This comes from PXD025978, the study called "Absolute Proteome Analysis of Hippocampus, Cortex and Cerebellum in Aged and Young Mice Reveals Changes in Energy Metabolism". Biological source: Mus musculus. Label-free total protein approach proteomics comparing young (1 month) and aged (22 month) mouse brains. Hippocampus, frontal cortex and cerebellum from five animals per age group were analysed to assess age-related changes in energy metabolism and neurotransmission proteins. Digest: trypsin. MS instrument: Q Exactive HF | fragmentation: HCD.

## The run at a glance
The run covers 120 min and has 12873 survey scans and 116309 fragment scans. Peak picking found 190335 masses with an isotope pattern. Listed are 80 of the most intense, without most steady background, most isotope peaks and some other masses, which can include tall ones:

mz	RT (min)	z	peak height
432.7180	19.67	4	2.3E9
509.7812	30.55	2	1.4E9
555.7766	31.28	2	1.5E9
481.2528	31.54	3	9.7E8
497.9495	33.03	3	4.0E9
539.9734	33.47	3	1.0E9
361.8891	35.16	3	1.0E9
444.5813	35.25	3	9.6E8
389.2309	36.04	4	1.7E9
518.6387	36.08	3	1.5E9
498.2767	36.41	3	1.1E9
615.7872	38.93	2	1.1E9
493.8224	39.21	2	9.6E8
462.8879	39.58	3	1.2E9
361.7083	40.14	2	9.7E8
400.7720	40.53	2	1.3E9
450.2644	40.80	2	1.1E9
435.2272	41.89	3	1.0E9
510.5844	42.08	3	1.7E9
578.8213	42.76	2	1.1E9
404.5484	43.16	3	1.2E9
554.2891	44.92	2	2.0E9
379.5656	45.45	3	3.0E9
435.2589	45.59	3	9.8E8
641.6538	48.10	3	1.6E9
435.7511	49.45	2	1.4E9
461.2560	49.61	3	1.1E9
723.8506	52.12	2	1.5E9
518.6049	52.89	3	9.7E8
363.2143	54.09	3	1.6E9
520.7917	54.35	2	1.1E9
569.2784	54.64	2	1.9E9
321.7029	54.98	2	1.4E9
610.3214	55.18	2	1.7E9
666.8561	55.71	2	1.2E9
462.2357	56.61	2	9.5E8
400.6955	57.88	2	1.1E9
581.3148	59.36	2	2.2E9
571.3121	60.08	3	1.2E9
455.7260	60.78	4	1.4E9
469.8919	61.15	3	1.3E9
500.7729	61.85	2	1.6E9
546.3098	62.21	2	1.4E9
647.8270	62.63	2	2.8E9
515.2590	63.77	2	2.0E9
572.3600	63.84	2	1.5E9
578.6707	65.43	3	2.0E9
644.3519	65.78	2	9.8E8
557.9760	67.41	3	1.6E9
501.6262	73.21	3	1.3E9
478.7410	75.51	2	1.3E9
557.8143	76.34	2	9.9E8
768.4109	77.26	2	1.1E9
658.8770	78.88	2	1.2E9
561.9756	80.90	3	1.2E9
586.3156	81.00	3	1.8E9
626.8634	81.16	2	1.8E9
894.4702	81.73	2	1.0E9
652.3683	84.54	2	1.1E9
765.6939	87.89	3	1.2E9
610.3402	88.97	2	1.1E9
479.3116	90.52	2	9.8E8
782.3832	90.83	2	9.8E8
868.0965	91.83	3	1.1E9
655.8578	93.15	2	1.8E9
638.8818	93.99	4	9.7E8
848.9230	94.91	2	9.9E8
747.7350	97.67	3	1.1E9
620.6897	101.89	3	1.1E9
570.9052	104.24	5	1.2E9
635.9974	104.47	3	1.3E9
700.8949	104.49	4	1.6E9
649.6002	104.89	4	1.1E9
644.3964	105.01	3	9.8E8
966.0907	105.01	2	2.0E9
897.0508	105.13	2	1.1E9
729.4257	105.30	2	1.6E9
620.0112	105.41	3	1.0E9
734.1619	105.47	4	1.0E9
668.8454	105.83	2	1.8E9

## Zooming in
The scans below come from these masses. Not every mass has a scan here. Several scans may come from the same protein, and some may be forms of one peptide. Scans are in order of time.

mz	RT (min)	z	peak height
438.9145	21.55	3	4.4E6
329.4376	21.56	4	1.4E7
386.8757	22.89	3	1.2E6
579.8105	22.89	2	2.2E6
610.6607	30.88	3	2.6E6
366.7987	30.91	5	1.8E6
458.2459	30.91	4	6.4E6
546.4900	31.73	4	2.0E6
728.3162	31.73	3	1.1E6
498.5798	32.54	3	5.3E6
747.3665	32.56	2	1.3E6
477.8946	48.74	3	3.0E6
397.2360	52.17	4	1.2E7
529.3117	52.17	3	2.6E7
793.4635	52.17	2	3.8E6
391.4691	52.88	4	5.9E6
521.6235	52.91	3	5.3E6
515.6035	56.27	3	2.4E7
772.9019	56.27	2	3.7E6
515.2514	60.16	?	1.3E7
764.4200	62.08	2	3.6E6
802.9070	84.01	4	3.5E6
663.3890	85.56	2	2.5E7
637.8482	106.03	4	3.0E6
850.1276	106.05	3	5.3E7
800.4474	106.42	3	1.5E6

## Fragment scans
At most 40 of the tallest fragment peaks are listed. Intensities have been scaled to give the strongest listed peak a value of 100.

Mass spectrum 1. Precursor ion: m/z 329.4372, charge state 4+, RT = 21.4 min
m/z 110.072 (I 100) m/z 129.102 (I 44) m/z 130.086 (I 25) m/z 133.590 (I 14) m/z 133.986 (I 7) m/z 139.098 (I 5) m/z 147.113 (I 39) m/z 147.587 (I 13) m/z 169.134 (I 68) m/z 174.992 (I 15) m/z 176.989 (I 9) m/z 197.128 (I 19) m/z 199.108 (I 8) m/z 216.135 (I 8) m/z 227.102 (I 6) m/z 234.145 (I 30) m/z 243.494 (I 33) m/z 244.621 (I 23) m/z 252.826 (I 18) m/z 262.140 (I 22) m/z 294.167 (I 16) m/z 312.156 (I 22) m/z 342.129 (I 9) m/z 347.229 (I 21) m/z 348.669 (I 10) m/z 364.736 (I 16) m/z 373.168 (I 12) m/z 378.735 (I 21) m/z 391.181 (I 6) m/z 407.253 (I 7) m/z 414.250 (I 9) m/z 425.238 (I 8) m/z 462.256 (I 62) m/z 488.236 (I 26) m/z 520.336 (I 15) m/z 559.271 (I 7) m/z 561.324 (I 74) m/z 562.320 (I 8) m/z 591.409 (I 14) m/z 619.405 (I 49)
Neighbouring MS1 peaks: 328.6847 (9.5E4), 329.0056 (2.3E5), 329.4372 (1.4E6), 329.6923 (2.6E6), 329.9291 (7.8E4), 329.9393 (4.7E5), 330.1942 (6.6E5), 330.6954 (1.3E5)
Ion assignments: 147.113 y1, 262.140 y2, 391.181 y3, 488.236 y4, 244.621 y4++, 559.271 y5, 348.669 y6++, 294.167 b2, 147.587 b2++, 407.253 b3, 520.336 b4, 619.405 b5, 378.735 b6++, 252.826 b6+++, 414.250 b7++, 129.102 y1-H2O, 130.086 y1-NH3, 373.168 y3-H2O, 591.409 a5, 199.108 int PE-CO, 227.102 int PE, 342.129 int PED, 110.072 imm H
Ranked matches:
#1 RHLLVHAPEDK | firm
Source protein: ATP-citrate synthase (Acly, Q91V92)

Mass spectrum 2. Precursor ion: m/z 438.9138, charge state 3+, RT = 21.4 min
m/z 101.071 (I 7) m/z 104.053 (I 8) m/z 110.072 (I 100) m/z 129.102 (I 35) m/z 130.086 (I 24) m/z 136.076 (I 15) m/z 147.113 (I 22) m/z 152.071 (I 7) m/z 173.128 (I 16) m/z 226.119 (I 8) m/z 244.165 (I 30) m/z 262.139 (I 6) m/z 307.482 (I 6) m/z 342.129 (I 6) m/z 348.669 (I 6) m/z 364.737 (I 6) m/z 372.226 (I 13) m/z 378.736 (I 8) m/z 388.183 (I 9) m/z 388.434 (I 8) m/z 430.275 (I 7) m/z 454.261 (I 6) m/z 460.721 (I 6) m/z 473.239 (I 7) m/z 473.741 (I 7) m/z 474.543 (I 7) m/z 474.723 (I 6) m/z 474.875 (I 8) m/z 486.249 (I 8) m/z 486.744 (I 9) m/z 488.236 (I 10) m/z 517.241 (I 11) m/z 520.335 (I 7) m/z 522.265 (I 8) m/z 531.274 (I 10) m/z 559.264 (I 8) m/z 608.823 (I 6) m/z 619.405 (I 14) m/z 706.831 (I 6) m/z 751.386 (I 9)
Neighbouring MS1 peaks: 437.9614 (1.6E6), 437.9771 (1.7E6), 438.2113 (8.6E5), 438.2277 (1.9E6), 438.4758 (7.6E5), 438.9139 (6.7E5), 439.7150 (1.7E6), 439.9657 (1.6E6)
Same neutral mass as scan 1, at another charge and at about the same time. The peaks in common include that scan's b4, b5, b6++, y1, y2, y4 and y6++.
Ion assignments: 147.113 y1, 262.139 y2, 488.236 y4, 348.669 y6++, 520.335 b4, 619.405 b5, 378.736 b6++, 129.102 y1-H2O, 130.086 y1-NH3, 342.129 int PED, 110.072 imm H
Ranked matches:
#1 RHLLVHAPEDK | firm
Source protein: ATP-citrate synthase (Acly, Q91V92)

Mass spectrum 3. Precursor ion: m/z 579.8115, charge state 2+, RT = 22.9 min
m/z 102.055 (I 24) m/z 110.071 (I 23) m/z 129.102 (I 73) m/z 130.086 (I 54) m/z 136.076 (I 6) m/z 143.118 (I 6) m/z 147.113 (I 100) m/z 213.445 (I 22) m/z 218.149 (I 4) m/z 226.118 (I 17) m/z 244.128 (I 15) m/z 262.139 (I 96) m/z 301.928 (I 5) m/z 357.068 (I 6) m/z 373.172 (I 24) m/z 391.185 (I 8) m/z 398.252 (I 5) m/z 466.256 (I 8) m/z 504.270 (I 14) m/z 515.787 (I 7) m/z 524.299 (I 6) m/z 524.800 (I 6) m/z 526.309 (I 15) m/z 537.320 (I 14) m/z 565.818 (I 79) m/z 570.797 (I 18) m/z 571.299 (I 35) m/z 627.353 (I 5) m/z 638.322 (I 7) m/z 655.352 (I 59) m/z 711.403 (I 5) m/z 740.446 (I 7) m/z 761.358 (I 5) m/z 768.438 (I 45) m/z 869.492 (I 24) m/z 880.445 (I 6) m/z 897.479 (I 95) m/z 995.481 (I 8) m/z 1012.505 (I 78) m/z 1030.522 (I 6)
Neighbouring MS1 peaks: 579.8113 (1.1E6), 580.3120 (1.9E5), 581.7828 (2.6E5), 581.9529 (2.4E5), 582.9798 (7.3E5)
Ion assignments: 147.113 y1, 262.139 y2, 391.185 y3, 504.270 y4, 761.358 y6, 398.252 b3, 526.309 b4, 655.352 b5, 768.438 b6, 897.479 b7, 1012.505 b8, 129.102 y1-H2O, 130.086 y1-NH3, 244.128 y2-H2O, 373.172 y3-H2O, 638.322 b5-NH3, 880.445 b7-NH3, 995.481 b8-NH3, 627.353 a5, 740.446 a6, 570.797 precursor-H2O++, 571.299 precursor-NH3++, 102.055 imm E
Ranked matches:
#1 RLQQELEDK | firm
Source protein: Unconventional myosin-XVIIIa (Myo18a, Q9JMH9)

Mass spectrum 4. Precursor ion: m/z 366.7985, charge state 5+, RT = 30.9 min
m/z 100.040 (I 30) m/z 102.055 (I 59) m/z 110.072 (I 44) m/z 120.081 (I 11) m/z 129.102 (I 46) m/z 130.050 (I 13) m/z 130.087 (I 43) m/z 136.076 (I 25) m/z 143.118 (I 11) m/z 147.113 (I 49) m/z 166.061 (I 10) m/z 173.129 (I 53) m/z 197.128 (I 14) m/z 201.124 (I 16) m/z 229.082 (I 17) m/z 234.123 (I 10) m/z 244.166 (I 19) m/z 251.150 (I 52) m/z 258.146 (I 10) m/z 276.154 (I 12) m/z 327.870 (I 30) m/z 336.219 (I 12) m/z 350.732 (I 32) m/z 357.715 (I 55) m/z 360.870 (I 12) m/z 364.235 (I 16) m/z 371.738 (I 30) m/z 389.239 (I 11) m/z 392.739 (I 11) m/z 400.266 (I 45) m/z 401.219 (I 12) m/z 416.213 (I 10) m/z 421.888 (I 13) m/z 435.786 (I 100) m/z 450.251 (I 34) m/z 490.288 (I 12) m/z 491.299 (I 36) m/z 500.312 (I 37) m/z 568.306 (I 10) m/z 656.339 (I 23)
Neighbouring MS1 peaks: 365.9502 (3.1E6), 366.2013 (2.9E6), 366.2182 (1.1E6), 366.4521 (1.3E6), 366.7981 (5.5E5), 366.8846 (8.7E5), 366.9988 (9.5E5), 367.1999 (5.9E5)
Ion assignments: 147.113 y1, 276.154 y2, 389.239 y3, 251.150 b2, 364.235 b3, 129.102 y1-H2O, 130.087 y1-NH3, 258.146 y2-H2O, 102.055 imm E, 110.072 imm H
Ranked matches:
#1 LHLEGQQVRNHELEK | good
Source protein: Unconventional myosin-XVIIIa (Myo18a, Q9JMH9)

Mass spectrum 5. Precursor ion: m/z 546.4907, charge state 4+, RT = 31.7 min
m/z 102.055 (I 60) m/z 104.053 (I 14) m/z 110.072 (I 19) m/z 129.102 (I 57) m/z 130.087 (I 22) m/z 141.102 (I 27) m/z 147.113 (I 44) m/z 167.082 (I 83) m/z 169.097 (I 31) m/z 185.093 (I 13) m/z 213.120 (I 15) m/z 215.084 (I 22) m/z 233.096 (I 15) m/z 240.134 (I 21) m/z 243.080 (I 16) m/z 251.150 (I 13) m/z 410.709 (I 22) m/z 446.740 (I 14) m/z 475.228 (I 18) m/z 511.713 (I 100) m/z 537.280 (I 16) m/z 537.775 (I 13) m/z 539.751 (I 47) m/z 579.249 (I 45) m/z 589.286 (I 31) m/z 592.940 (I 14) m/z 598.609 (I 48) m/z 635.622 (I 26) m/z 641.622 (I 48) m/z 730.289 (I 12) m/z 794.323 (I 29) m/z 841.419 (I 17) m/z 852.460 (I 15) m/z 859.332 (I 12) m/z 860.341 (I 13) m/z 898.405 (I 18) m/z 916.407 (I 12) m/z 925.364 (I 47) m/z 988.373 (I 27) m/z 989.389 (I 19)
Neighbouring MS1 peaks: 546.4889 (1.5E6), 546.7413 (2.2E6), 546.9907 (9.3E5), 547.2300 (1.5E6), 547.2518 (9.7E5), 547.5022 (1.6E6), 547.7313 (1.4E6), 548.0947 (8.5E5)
Ion assignments: 147.113 y1, 410.709 y7++, 475.228 y8++, 539.751 y9++, 589.286 y10++, 598.609 y15+++, 641.622 y16+++, 129.102 y1-H2O, 130.087 y1-NH3, 243.080 b2-H2O, 730.289 b6-H2O, 859.332 b7-H2O, 988.373 b8-H2O, 102.055 a1, 233.096 a2, 104.053 imm M, 860.341 b7-H2O isotope
Ranked matches:
#1 EMESRDEEVEEARQSCQK | good
Source protein: Unconventional myosin-XVIIIa (Myo18a, Q9JMH9)

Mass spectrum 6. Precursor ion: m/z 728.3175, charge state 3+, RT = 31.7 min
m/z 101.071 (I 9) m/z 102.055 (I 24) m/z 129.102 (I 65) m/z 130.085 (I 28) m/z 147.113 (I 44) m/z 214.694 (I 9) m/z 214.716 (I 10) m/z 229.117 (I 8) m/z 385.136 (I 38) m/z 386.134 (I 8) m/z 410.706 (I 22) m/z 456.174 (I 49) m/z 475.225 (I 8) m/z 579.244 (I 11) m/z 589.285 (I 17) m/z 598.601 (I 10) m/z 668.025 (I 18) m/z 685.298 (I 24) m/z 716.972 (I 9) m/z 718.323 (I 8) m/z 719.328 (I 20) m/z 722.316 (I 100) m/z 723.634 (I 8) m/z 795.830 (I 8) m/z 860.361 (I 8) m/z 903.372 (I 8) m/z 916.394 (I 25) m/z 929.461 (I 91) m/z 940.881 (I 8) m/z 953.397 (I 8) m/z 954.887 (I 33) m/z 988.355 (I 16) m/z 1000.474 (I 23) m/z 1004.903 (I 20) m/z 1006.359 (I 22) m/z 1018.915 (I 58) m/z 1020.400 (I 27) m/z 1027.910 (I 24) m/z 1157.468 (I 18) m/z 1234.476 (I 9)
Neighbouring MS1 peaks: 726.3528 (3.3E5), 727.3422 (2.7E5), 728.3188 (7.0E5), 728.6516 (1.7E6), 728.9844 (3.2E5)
The same neutral mass as scan 5, in a different charge state and at about the same time. Shared peaks include that scan's y1, y7++, y8++, y10++ and y15+++.
Ion assignments: 147.113 y1, 410.706 y7++, 475.225 y8++, 589.285 y10++, 718.323 y12++, 598.601 y15+++, 685.298 y17+++, 1006.359 b8, 1234.476 b10, 795.830 b13++, 903.372 b15++, 954.887 b16++, 1018.915 b17++, 129.102 y1-H2O, 130.085 y1-NH3, 953.397 y16-NH3++, 988.355 b8-H2O, 102.055 a1, 722.316 precursor-H2O+++, 229.117 int EV, 101.071 imm Q
Ranked matches:
#1 EMESRDEEVEEARQSCQK | good
Source protein: Unconventional myosin-XVIIIa (Myo18a, Q9JMH9)

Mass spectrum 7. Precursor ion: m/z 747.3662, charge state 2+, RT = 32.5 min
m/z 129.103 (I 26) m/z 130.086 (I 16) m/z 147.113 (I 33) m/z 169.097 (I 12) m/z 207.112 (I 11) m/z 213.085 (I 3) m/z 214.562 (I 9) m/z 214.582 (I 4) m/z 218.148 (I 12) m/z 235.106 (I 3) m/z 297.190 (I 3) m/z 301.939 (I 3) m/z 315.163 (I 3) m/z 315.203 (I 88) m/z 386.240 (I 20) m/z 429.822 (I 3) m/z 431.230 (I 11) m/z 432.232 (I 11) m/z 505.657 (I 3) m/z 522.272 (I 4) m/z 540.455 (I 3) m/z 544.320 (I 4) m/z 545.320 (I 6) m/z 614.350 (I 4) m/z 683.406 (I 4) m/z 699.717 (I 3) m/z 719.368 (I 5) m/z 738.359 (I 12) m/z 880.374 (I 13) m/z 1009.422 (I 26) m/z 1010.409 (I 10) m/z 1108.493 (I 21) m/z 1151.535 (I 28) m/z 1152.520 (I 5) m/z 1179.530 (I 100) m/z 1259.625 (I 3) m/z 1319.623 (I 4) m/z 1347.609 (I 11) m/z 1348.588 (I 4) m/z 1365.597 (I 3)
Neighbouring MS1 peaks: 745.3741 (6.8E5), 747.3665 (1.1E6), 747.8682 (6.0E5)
Ion assignments: 147.113 y1, 218.148 y2, 315.203 y3, 386.240 y4, 614.350 y6, 522.272 y10++, 1259.625 y12, 235.106 b2, 880.374 b8, 1009.422 b9, 1108.493 b10, 1179.530 b11, 1347.609 b13, 129.103 y1-H2O, 130.086 y1-NH3, 297.190 y3-H2O, 207.112 a2, 1151.535 a11, 1319.623 a13, 738.359 precursor-H2O++, 169.097 int AP
Ranked matches:
#1 SFSESRADEVAPAK | firm
Source protein: ATP-citrate synthase (Acly, Q91V92)

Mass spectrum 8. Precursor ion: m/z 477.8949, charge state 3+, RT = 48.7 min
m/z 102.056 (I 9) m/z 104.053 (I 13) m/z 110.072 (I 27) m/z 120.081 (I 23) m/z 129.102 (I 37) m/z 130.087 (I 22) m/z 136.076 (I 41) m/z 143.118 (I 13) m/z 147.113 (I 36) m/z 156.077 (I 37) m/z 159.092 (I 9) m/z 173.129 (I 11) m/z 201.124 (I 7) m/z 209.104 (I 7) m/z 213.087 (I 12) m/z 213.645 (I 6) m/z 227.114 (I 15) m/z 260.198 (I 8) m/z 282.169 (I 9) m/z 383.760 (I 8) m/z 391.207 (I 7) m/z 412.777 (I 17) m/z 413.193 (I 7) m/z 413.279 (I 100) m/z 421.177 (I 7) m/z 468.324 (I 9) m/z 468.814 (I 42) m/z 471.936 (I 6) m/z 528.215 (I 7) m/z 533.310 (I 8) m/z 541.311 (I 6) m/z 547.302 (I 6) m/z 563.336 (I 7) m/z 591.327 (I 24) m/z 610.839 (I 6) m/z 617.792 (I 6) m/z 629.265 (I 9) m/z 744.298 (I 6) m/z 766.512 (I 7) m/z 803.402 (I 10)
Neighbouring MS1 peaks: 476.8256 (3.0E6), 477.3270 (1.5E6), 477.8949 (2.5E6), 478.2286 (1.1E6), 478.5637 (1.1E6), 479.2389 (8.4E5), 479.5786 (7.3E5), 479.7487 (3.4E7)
Ion assignments: 156.077 y1, 227.114 y2, 413.193 y3, 528.215 y4, 629.265 y5, 744.298 y6, 421.177 y7++, 391.207 b3, 591.327 b5, 803.402 b7, 209.104 y2-H2O, 110.072 imm H, 136.076 imm Y, 159.092 imm W
Ranked matches:
#1 YARVTPDTDWAH | firm
Source protein: ATP-citrate synthase (Acly, Q91V92)

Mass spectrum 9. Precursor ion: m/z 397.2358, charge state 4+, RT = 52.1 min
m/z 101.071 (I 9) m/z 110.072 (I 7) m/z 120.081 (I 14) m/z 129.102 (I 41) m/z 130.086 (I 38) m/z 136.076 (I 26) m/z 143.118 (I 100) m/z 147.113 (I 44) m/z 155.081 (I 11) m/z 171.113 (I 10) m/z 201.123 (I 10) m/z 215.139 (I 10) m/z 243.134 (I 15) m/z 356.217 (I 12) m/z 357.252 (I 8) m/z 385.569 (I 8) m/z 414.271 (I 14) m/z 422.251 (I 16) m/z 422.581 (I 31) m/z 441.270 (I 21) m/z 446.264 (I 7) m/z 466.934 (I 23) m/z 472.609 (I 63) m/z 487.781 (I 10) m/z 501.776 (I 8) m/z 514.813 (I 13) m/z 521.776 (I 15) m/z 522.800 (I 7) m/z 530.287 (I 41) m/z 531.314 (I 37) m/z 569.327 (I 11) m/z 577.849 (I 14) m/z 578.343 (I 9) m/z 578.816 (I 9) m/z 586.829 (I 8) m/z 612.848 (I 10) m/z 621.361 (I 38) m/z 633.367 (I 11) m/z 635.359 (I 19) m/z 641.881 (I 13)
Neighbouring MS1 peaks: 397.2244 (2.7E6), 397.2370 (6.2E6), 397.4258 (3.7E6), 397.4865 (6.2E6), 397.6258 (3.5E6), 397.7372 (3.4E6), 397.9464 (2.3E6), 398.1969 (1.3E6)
Ion assignments: 147.113 y1, 357.252 y3, 414.271 y4, 472.609 y12+++, 171.113 b2, 441.270 b8++, 522.800 b9++, 586.829 b10++, 129.102 y1-H2O, 130.086 y1-NH3, 143.118 a2, 155.081 int GP, 101.071 imm Q, 136.076 imm Y
Ranked matches:
#1 GIVRAIRDYQGPLK | good
Source protein: ATP-citrate synthase (Acly, Q91V92)

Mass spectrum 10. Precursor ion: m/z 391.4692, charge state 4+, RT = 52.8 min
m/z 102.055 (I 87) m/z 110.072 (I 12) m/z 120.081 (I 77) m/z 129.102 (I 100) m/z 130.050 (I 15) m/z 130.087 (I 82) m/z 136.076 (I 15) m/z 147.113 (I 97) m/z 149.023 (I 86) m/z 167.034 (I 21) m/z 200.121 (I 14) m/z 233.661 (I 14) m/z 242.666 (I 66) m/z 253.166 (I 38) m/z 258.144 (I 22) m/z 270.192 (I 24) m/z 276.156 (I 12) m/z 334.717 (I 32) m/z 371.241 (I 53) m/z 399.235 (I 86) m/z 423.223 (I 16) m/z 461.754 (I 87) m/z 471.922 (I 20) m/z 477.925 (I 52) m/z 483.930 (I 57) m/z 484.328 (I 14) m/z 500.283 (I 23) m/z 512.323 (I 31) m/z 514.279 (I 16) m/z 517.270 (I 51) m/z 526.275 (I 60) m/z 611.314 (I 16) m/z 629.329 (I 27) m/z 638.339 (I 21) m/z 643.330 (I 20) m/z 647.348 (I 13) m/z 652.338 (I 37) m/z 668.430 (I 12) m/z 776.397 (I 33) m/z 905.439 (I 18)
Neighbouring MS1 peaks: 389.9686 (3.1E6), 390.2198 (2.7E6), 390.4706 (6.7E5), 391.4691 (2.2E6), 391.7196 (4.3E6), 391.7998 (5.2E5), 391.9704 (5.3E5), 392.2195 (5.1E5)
Ion assignments: 147.113 y1, 276.156 y2, 423.223 y3, 461.754 y7++, 526.275 y8++, 483.930 y11+++, 270.192 b2, 399.235 b3, 200.121 b3++, 512.323 b4, 129.102 y1-H2O, 130.087 y1-NH3, 258.144 y2-H2O, 517.270 y8-H2O++, 638.339 y10-H2O++, 253.166 b2-NH3, 371.241 a3, 484.328 a4, 500.283 int LETR, 102.055 imm E, 120.081 imm F
Ranked matches:
#1 IRELETRLEFEK | firm
Source protein: Unconventional myosin-XVIIIa (Myo18a, Q9JMH9)

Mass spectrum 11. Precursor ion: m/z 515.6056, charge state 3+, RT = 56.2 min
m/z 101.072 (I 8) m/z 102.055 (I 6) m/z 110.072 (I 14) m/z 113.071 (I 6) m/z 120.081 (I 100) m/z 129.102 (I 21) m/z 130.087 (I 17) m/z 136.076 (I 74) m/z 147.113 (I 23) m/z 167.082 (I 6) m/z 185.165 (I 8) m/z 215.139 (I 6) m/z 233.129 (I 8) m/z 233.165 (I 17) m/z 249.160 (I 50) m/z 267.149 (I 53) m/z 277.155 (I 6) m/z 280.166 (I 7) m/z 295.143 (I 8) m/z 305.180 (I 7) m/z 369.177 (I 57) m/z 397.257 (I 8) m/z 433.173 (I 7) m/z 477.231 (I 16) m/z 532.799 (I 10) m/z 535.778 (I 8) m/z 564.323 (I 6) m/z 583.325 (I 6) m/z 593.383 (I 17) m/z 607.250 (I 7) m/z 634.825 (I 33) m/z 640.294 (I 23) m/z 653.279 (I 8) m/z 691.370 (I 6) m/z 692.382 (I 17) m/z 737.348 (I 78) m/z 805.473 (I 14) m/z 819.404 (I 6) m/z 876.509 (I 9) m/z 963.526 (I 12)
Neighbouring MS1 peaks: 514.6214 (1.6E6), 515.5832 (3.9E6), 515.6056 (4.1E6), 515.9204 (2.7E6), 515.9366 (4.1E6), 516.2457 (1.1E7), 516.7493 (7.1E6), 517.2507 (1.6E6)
Ion assignments: 147.113 y1, 564.323 y4, 692.382 y5, 805.473 y6, 876.509 y7, 963.526 y8, 532.799 y9++, 583.325 y10++, 634.825 y11++, 691.370 y12++, 277.155 b2, 129.102 y1-H2O, 130.087 y1-NH3, 249.160 a2, 101.072 imm Q, 120.081 imm F, 136.076 imm Y
Ranked matches:
#1 YICTTSAIQNRFK | good
Source protein: ATP-citrate synthase (Acly, Q91V92)
Probable co-eluting peptide: FFPYGDASK [z=2] - 295.143 b2, 305.180 y3, 477.231 y5, 640.294 y6, 737.348 y7

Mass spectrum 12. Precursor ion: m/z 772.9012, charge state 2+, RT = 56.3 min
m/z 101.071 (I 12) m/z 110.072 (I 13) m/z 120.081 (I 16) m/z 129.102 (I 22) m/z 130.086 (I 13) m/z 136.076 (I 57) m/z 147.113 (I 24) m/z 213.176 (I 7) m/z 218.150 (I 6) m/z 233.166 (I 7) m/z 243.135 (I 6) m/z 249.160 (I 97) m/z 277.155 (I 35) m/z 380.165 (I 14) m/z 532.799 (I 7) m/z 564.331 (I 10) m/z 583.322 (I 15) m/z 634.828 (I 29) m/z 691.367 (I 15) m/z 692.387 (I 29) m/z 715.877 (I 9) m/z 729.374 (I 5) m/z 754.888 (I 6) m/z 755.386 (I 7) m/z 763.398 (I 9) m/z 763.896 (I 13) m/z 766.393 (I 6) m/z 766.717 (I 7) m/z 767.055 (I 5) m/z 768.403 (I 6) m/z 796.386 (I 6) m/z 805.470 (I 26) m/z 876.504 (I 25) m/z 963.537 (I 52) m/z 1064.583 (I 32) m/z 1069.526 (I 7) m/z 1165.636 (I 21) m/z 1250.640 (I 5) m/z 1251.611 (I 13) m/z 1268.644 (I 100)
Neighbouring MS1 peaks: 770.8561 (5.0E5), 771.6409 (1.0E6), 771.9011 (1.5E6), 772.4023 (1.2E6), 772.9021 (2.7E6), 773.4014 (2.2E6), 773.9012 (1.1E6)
Same neutral mass as scan 11, in a different charge state and at about the same time. Recurring here: that scan's y5, y6, y7, y8, y9++, y10++, y11++ and y12++.
Ion assignments: 147.113 y1, 564.331 y4, 692.387 y5, 805.470 y6, 876.504 y7, 963.537 y8, 1064.583 y9, 532.799 y9++, 1165.636 y10, 583.322 y10++, 1268.644 y11, 634.828 y11++, 691.367 y12++, 277.155 b2, 380.165 b3, 1251.611 b11, 129.102 y1-H2O, 130.086 y1-NH3, 1250.640 y11-H2O, 249.160 a2, 763.896 precursor-H2O++, 101.071 imm Q, 120.081 imm F, 136.076 imm Y
Ranked matches:
#1 YICTTSAIQNRFK | firm
Source protein: ATP-citrate synthase (Acly, Q91V92)

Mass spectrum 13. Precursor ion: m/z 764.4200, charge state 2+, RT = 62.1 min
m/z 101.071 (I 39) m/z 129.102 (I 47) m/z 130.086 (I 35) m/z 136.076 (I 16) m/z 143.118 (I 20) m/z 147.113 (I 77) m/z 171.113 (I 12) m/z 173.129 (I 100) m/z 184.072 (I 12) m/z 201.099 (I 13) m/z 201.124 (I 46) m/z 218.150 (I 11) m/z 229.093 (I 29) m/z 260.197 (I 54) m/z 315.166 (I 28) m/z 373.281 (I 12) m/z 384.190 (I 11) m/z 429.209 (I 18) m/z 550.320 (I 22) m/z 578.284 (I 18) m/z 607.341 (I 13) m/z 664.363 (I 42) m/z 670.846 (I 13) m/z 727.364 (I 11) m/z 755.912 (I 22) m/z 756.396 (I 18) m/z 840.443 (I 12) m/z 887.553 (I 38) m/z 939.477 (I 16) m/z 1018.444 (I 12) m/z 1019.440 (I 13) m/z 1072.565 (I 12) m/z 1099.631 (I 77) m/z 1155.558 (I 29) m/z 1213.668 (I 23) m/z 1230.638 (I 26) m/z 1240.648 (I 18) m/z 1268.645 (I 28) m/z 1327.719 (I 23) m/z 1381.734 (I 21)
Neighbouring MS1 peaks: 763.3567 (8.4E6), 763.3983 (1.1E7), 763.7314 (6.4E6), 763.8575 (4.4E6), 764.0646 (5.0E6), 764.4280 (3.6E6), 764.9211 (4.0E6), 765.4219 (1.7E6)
Ion assignments: 147.113 y1, 260.197 y2, 373.281 y3, 887.553 y7, 1099.631 y9, 550.320 y9++, 1213.668 y10, 607.341 y10++, 1327.719 y11, 664.363 y11++, 201.124 b2, 315.166 b3, 429.209 b4, 1155.558 b10, 578.284 b10++, 1268.645 b11, 1381.734 b12, 129.102 y1-H2O, 130.086 y1-NH3, 173.129 a2, 1240.648 a11, 755.912 precursor-NH3++, 201.099 int NN-CO, 229.093 int NN, 101.071 imm Q
Ranked matches:
#1 SINNPDMRVQILK | firm
Source protein: ATP-citrate synthase (Acly, Q91V92)

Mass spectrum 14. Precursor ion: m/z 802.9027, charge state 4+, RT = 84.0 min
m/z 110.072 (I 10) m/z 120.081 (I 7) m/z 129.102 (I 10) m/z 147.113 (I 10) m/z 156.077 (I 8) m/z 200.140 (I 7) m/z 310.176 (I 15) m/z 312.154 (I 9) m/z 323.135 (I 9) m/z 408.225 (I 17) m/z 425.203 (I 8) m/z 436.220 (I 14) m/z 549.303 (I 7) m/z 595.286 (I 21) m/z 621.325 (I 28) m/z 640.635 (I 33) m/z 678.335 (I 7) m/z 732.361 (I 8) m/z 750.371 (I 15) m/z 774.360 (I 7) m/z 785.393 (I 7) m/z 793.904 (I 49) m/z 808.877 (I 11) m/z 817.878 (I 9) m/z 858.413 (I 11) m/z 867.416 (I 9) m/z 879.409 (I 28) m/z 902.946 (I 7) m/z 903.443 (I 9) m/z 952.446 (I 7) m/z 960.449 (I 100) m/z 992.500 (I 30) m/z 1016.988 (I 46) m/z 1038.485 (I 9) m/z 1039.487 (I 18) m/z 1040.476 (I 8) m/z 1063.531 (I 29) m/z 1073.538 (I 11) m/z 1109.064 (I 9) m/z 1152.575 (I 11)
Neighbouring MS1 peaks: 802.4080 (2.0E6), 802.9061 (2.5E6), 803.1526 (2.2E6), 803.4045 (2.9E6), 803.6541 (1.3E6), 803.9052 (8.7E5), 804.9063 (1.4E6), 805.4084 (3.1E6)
Ion assignments: 147.113 y1, 310.176 y2, 425.203 y3, 621.325 y5, 750.371 y6, 879.409 y7, 992.500 y8, 1063.531 y9, 952.446 b8, 774.360 b13++, 817.878 b14++, 867.416 b15++, 902.946 b16++, 960.449 b17++, 640.635 b17+++, 1016.988 b18++, 678.335 b18+++, 1073.538 b19++, 1109.064 b20++, 129.102 y1-H2O, 732.361 y6-H2O, 312.154 b3-NH3, 808.877 b14-H2O++, 858.413 b15-H2O++, 110.072 imm H, 903.443 b16++ isotope
Ranked matches:
#1 VTQREHSNEHVTESVADLLALEEPVDYK | firm
Source protein: Sodium-dependent neutral amino acid transporter SLC6A17 (Slc6a17, Q8BJI1)

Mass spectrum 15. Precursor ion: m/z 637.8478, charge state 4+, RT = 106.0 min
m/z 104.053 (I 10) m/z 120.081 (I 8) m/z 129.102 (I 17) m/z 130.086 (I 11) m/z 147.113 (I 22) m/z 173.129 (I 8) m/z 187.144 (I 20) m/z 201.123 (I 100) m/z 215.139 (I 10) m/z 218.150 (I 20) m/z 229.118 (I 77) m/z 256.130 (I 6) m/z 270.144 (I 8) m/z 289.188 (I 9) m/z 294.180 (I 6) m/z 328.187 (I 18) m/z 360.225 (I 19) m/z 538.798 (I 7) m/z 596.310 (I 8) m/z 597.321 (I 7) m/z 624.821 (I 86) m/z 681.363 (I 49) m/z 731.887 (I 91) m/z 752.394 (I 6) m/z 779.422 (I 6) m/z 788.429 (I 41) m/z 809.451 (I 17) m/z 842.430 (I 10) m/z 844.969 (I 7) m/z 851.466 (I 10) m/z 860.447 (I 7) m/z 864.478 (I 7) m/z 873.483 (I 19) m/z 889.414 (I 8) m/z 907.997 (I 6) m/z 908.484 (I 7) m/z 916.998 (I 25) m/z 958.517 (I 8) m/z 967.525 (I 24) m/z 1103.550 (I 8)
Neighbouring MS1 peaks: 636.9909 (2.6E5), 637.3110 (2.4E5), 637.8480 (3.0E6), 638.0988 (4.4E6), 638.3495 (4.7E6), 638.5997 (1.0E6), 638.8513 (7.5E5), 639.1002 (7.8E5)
Ion assignments: 147.113 y1, 218.150 y2, 289.188 y3, 360.225 y4, 538.798 y11++, 596.310 y12++, 624.821 y13++, 681.363 y14++, 731.887 y15++, 788.429 y16++, 844.969 y17++, 873.483 y18++, 967.525 y20++, 229.118 b2, 328.187 b3, 916.998 b18++, 129.102 y1-H2O, 130.086 y1-NH3, 779.422 y16-H2O++, 864.478 y18-H2O++, 958.517 y20-H2O++, 597.321 b6-H2O, 842.430 b9-H2O, 908.484 b18-NH3++, 201.123 a2, 187.144 int LT-CO, 215.139 int LT, 120.081 imm F
Ranked matches:
#1 DLVSSLTSGLLTIGDRFGGALDAAAK | firm
Source protein: ATP-citrate synthase (Acly, Q91V92)

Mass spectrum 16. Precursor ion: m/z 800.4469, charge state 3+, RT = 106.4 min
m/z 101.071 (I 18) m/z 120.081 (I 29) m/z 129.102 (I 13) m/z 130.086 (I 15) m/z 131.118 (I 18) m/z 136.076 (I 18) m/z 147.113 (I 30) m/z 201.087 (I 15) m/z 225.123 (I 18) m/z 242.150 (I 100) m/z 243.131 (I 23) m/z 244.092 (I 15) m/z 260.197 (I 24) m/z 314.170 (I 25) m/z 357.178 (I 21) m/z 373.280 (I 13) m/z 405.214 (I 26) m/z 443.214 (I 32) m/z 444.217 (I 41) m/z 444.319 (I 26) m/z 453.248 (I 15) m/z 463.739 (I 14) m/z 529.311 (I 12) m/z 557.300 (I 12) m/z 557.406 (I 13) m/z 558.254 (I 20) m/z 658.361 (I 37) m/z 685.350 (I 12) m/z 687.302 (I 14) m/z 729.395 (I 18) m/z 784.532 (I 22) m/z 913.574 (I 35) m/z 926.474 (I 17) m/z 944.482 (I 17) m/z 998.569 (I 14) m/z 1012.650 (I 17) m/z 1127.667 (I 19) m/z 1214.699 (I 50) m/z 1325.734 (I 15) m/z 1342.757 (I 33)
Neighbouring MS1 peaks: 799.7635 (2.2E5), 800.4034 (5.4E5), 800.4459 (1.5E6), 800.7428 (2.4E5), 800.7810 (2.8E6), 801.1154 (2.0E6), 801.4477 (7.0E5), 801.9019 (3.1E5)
Ion assignments: 147.113 y1, 260.197 y2, 373.280 y3, 444.319 y4, 557.406 y5, 784.532 y7, 913.574 y8, 1012.650 y9, 1127.667 y10, 1214.699 y11, 1342.757 y12, 242.150 b2, 405.214 b3, 658.361 b6, 729.395 b7, 944.482 b9, 129.102 y1-H2O, 130.086 y1-NH3, 1325.734 y12-NH3, 225.123 b2-NH3, 926.474 b9-H2O, 244.092 int EN, 357.178 int ENL, 453.248 int PGVAQ, 101.071 imm Q, 136.076 imm Y
Ranked matches:
#1 IQYPGVAQSIQSDVENLLALLK | firm
Source protein: Atypical kinase COQ8B, mitochondrial (Coq8b, Q566J8)

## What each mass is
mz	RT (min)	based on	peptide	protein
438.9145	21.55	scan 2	RHLLVHAPEDK	Acly
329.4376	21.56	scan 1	RHLLVHAPEDK	Acly
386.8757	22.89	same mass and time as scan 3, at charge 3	RLQQELEDK	Myo18a
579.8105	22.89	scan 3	RLQQELEDK	Myo18a
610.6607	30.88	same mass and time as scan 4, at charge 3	LHLEGQQVRNHELEK	Myo18a
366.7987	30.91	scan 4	LHLEGQQVRNHELEK	Myo18a
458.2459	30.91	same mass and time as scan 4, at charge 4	LHLEGQQVRNHELEK	Myo18a
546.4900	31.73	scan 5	EMESRDEEVEEARQSCQK	Myo18a
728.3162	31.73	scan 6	EMESRDEEVEEARQSCQK	Myo18a
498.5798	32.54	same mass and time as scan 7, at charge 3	SFSESRADEVAPAK	Acly
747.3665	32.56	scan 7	SFSESRADEVAPAK	Acly
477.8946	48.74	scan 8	YARVTPDTDWAH	Acly
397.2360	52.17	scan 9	GIVRAIRDYQGPLK	Acly
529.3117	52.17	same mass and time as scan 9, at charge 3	GIVRAIRDYQGPLK	Acly
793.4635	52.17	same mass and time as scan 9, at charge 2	GIVRAIRDYQGPLK	Acly
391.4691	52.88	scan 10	IRELETRLEFEK	Myo18a
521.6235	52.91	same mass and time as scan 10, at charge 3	IRELETRLEFEK	Myo18a
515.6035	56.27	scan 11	YICTTSAIQNRFK	Acly
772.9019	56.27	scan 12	YICTTSAIQNRFK	Acly
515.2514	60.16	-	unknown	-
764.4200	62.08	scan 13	SINNPDMRVQILK	Acly
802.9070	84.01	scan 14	VTQREHSNEHVTESVADLLALEEPVDYK	Slc6a17
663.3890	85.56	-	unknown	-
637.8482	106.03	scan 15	DLVSSLTSGLLTIGDRFGGALDAAAK	Acly
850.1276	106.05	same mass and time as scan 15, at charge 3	DLVSSLTSGLLTIGDRFGGALDAAAK	Acly
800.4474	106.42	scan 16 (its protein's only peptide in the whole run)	IQYPGVAQSIQSDVENLLALLK	Coq8b (rests on one peptide)

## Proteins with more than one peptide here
- Scans 1, 2, 7, 8, 9, 11, 12, 13 and 15: 7 peptides of ATP-citrate synthase (Acly, Q91V92). These scans cover residues 18-42, 167-177, 356-369, 455-468, 909-934 and 969-981 of its 1091 residues.
- Scans 3, 4, 5, 6 and 10: 4 peptides of Unconventional myosin-XVIIIa (Myo18a, Q9JMH9). These scans cover residues 1384-1392, 1440-1454, 1585-1602 and 1820-1831 of its 2050 residues.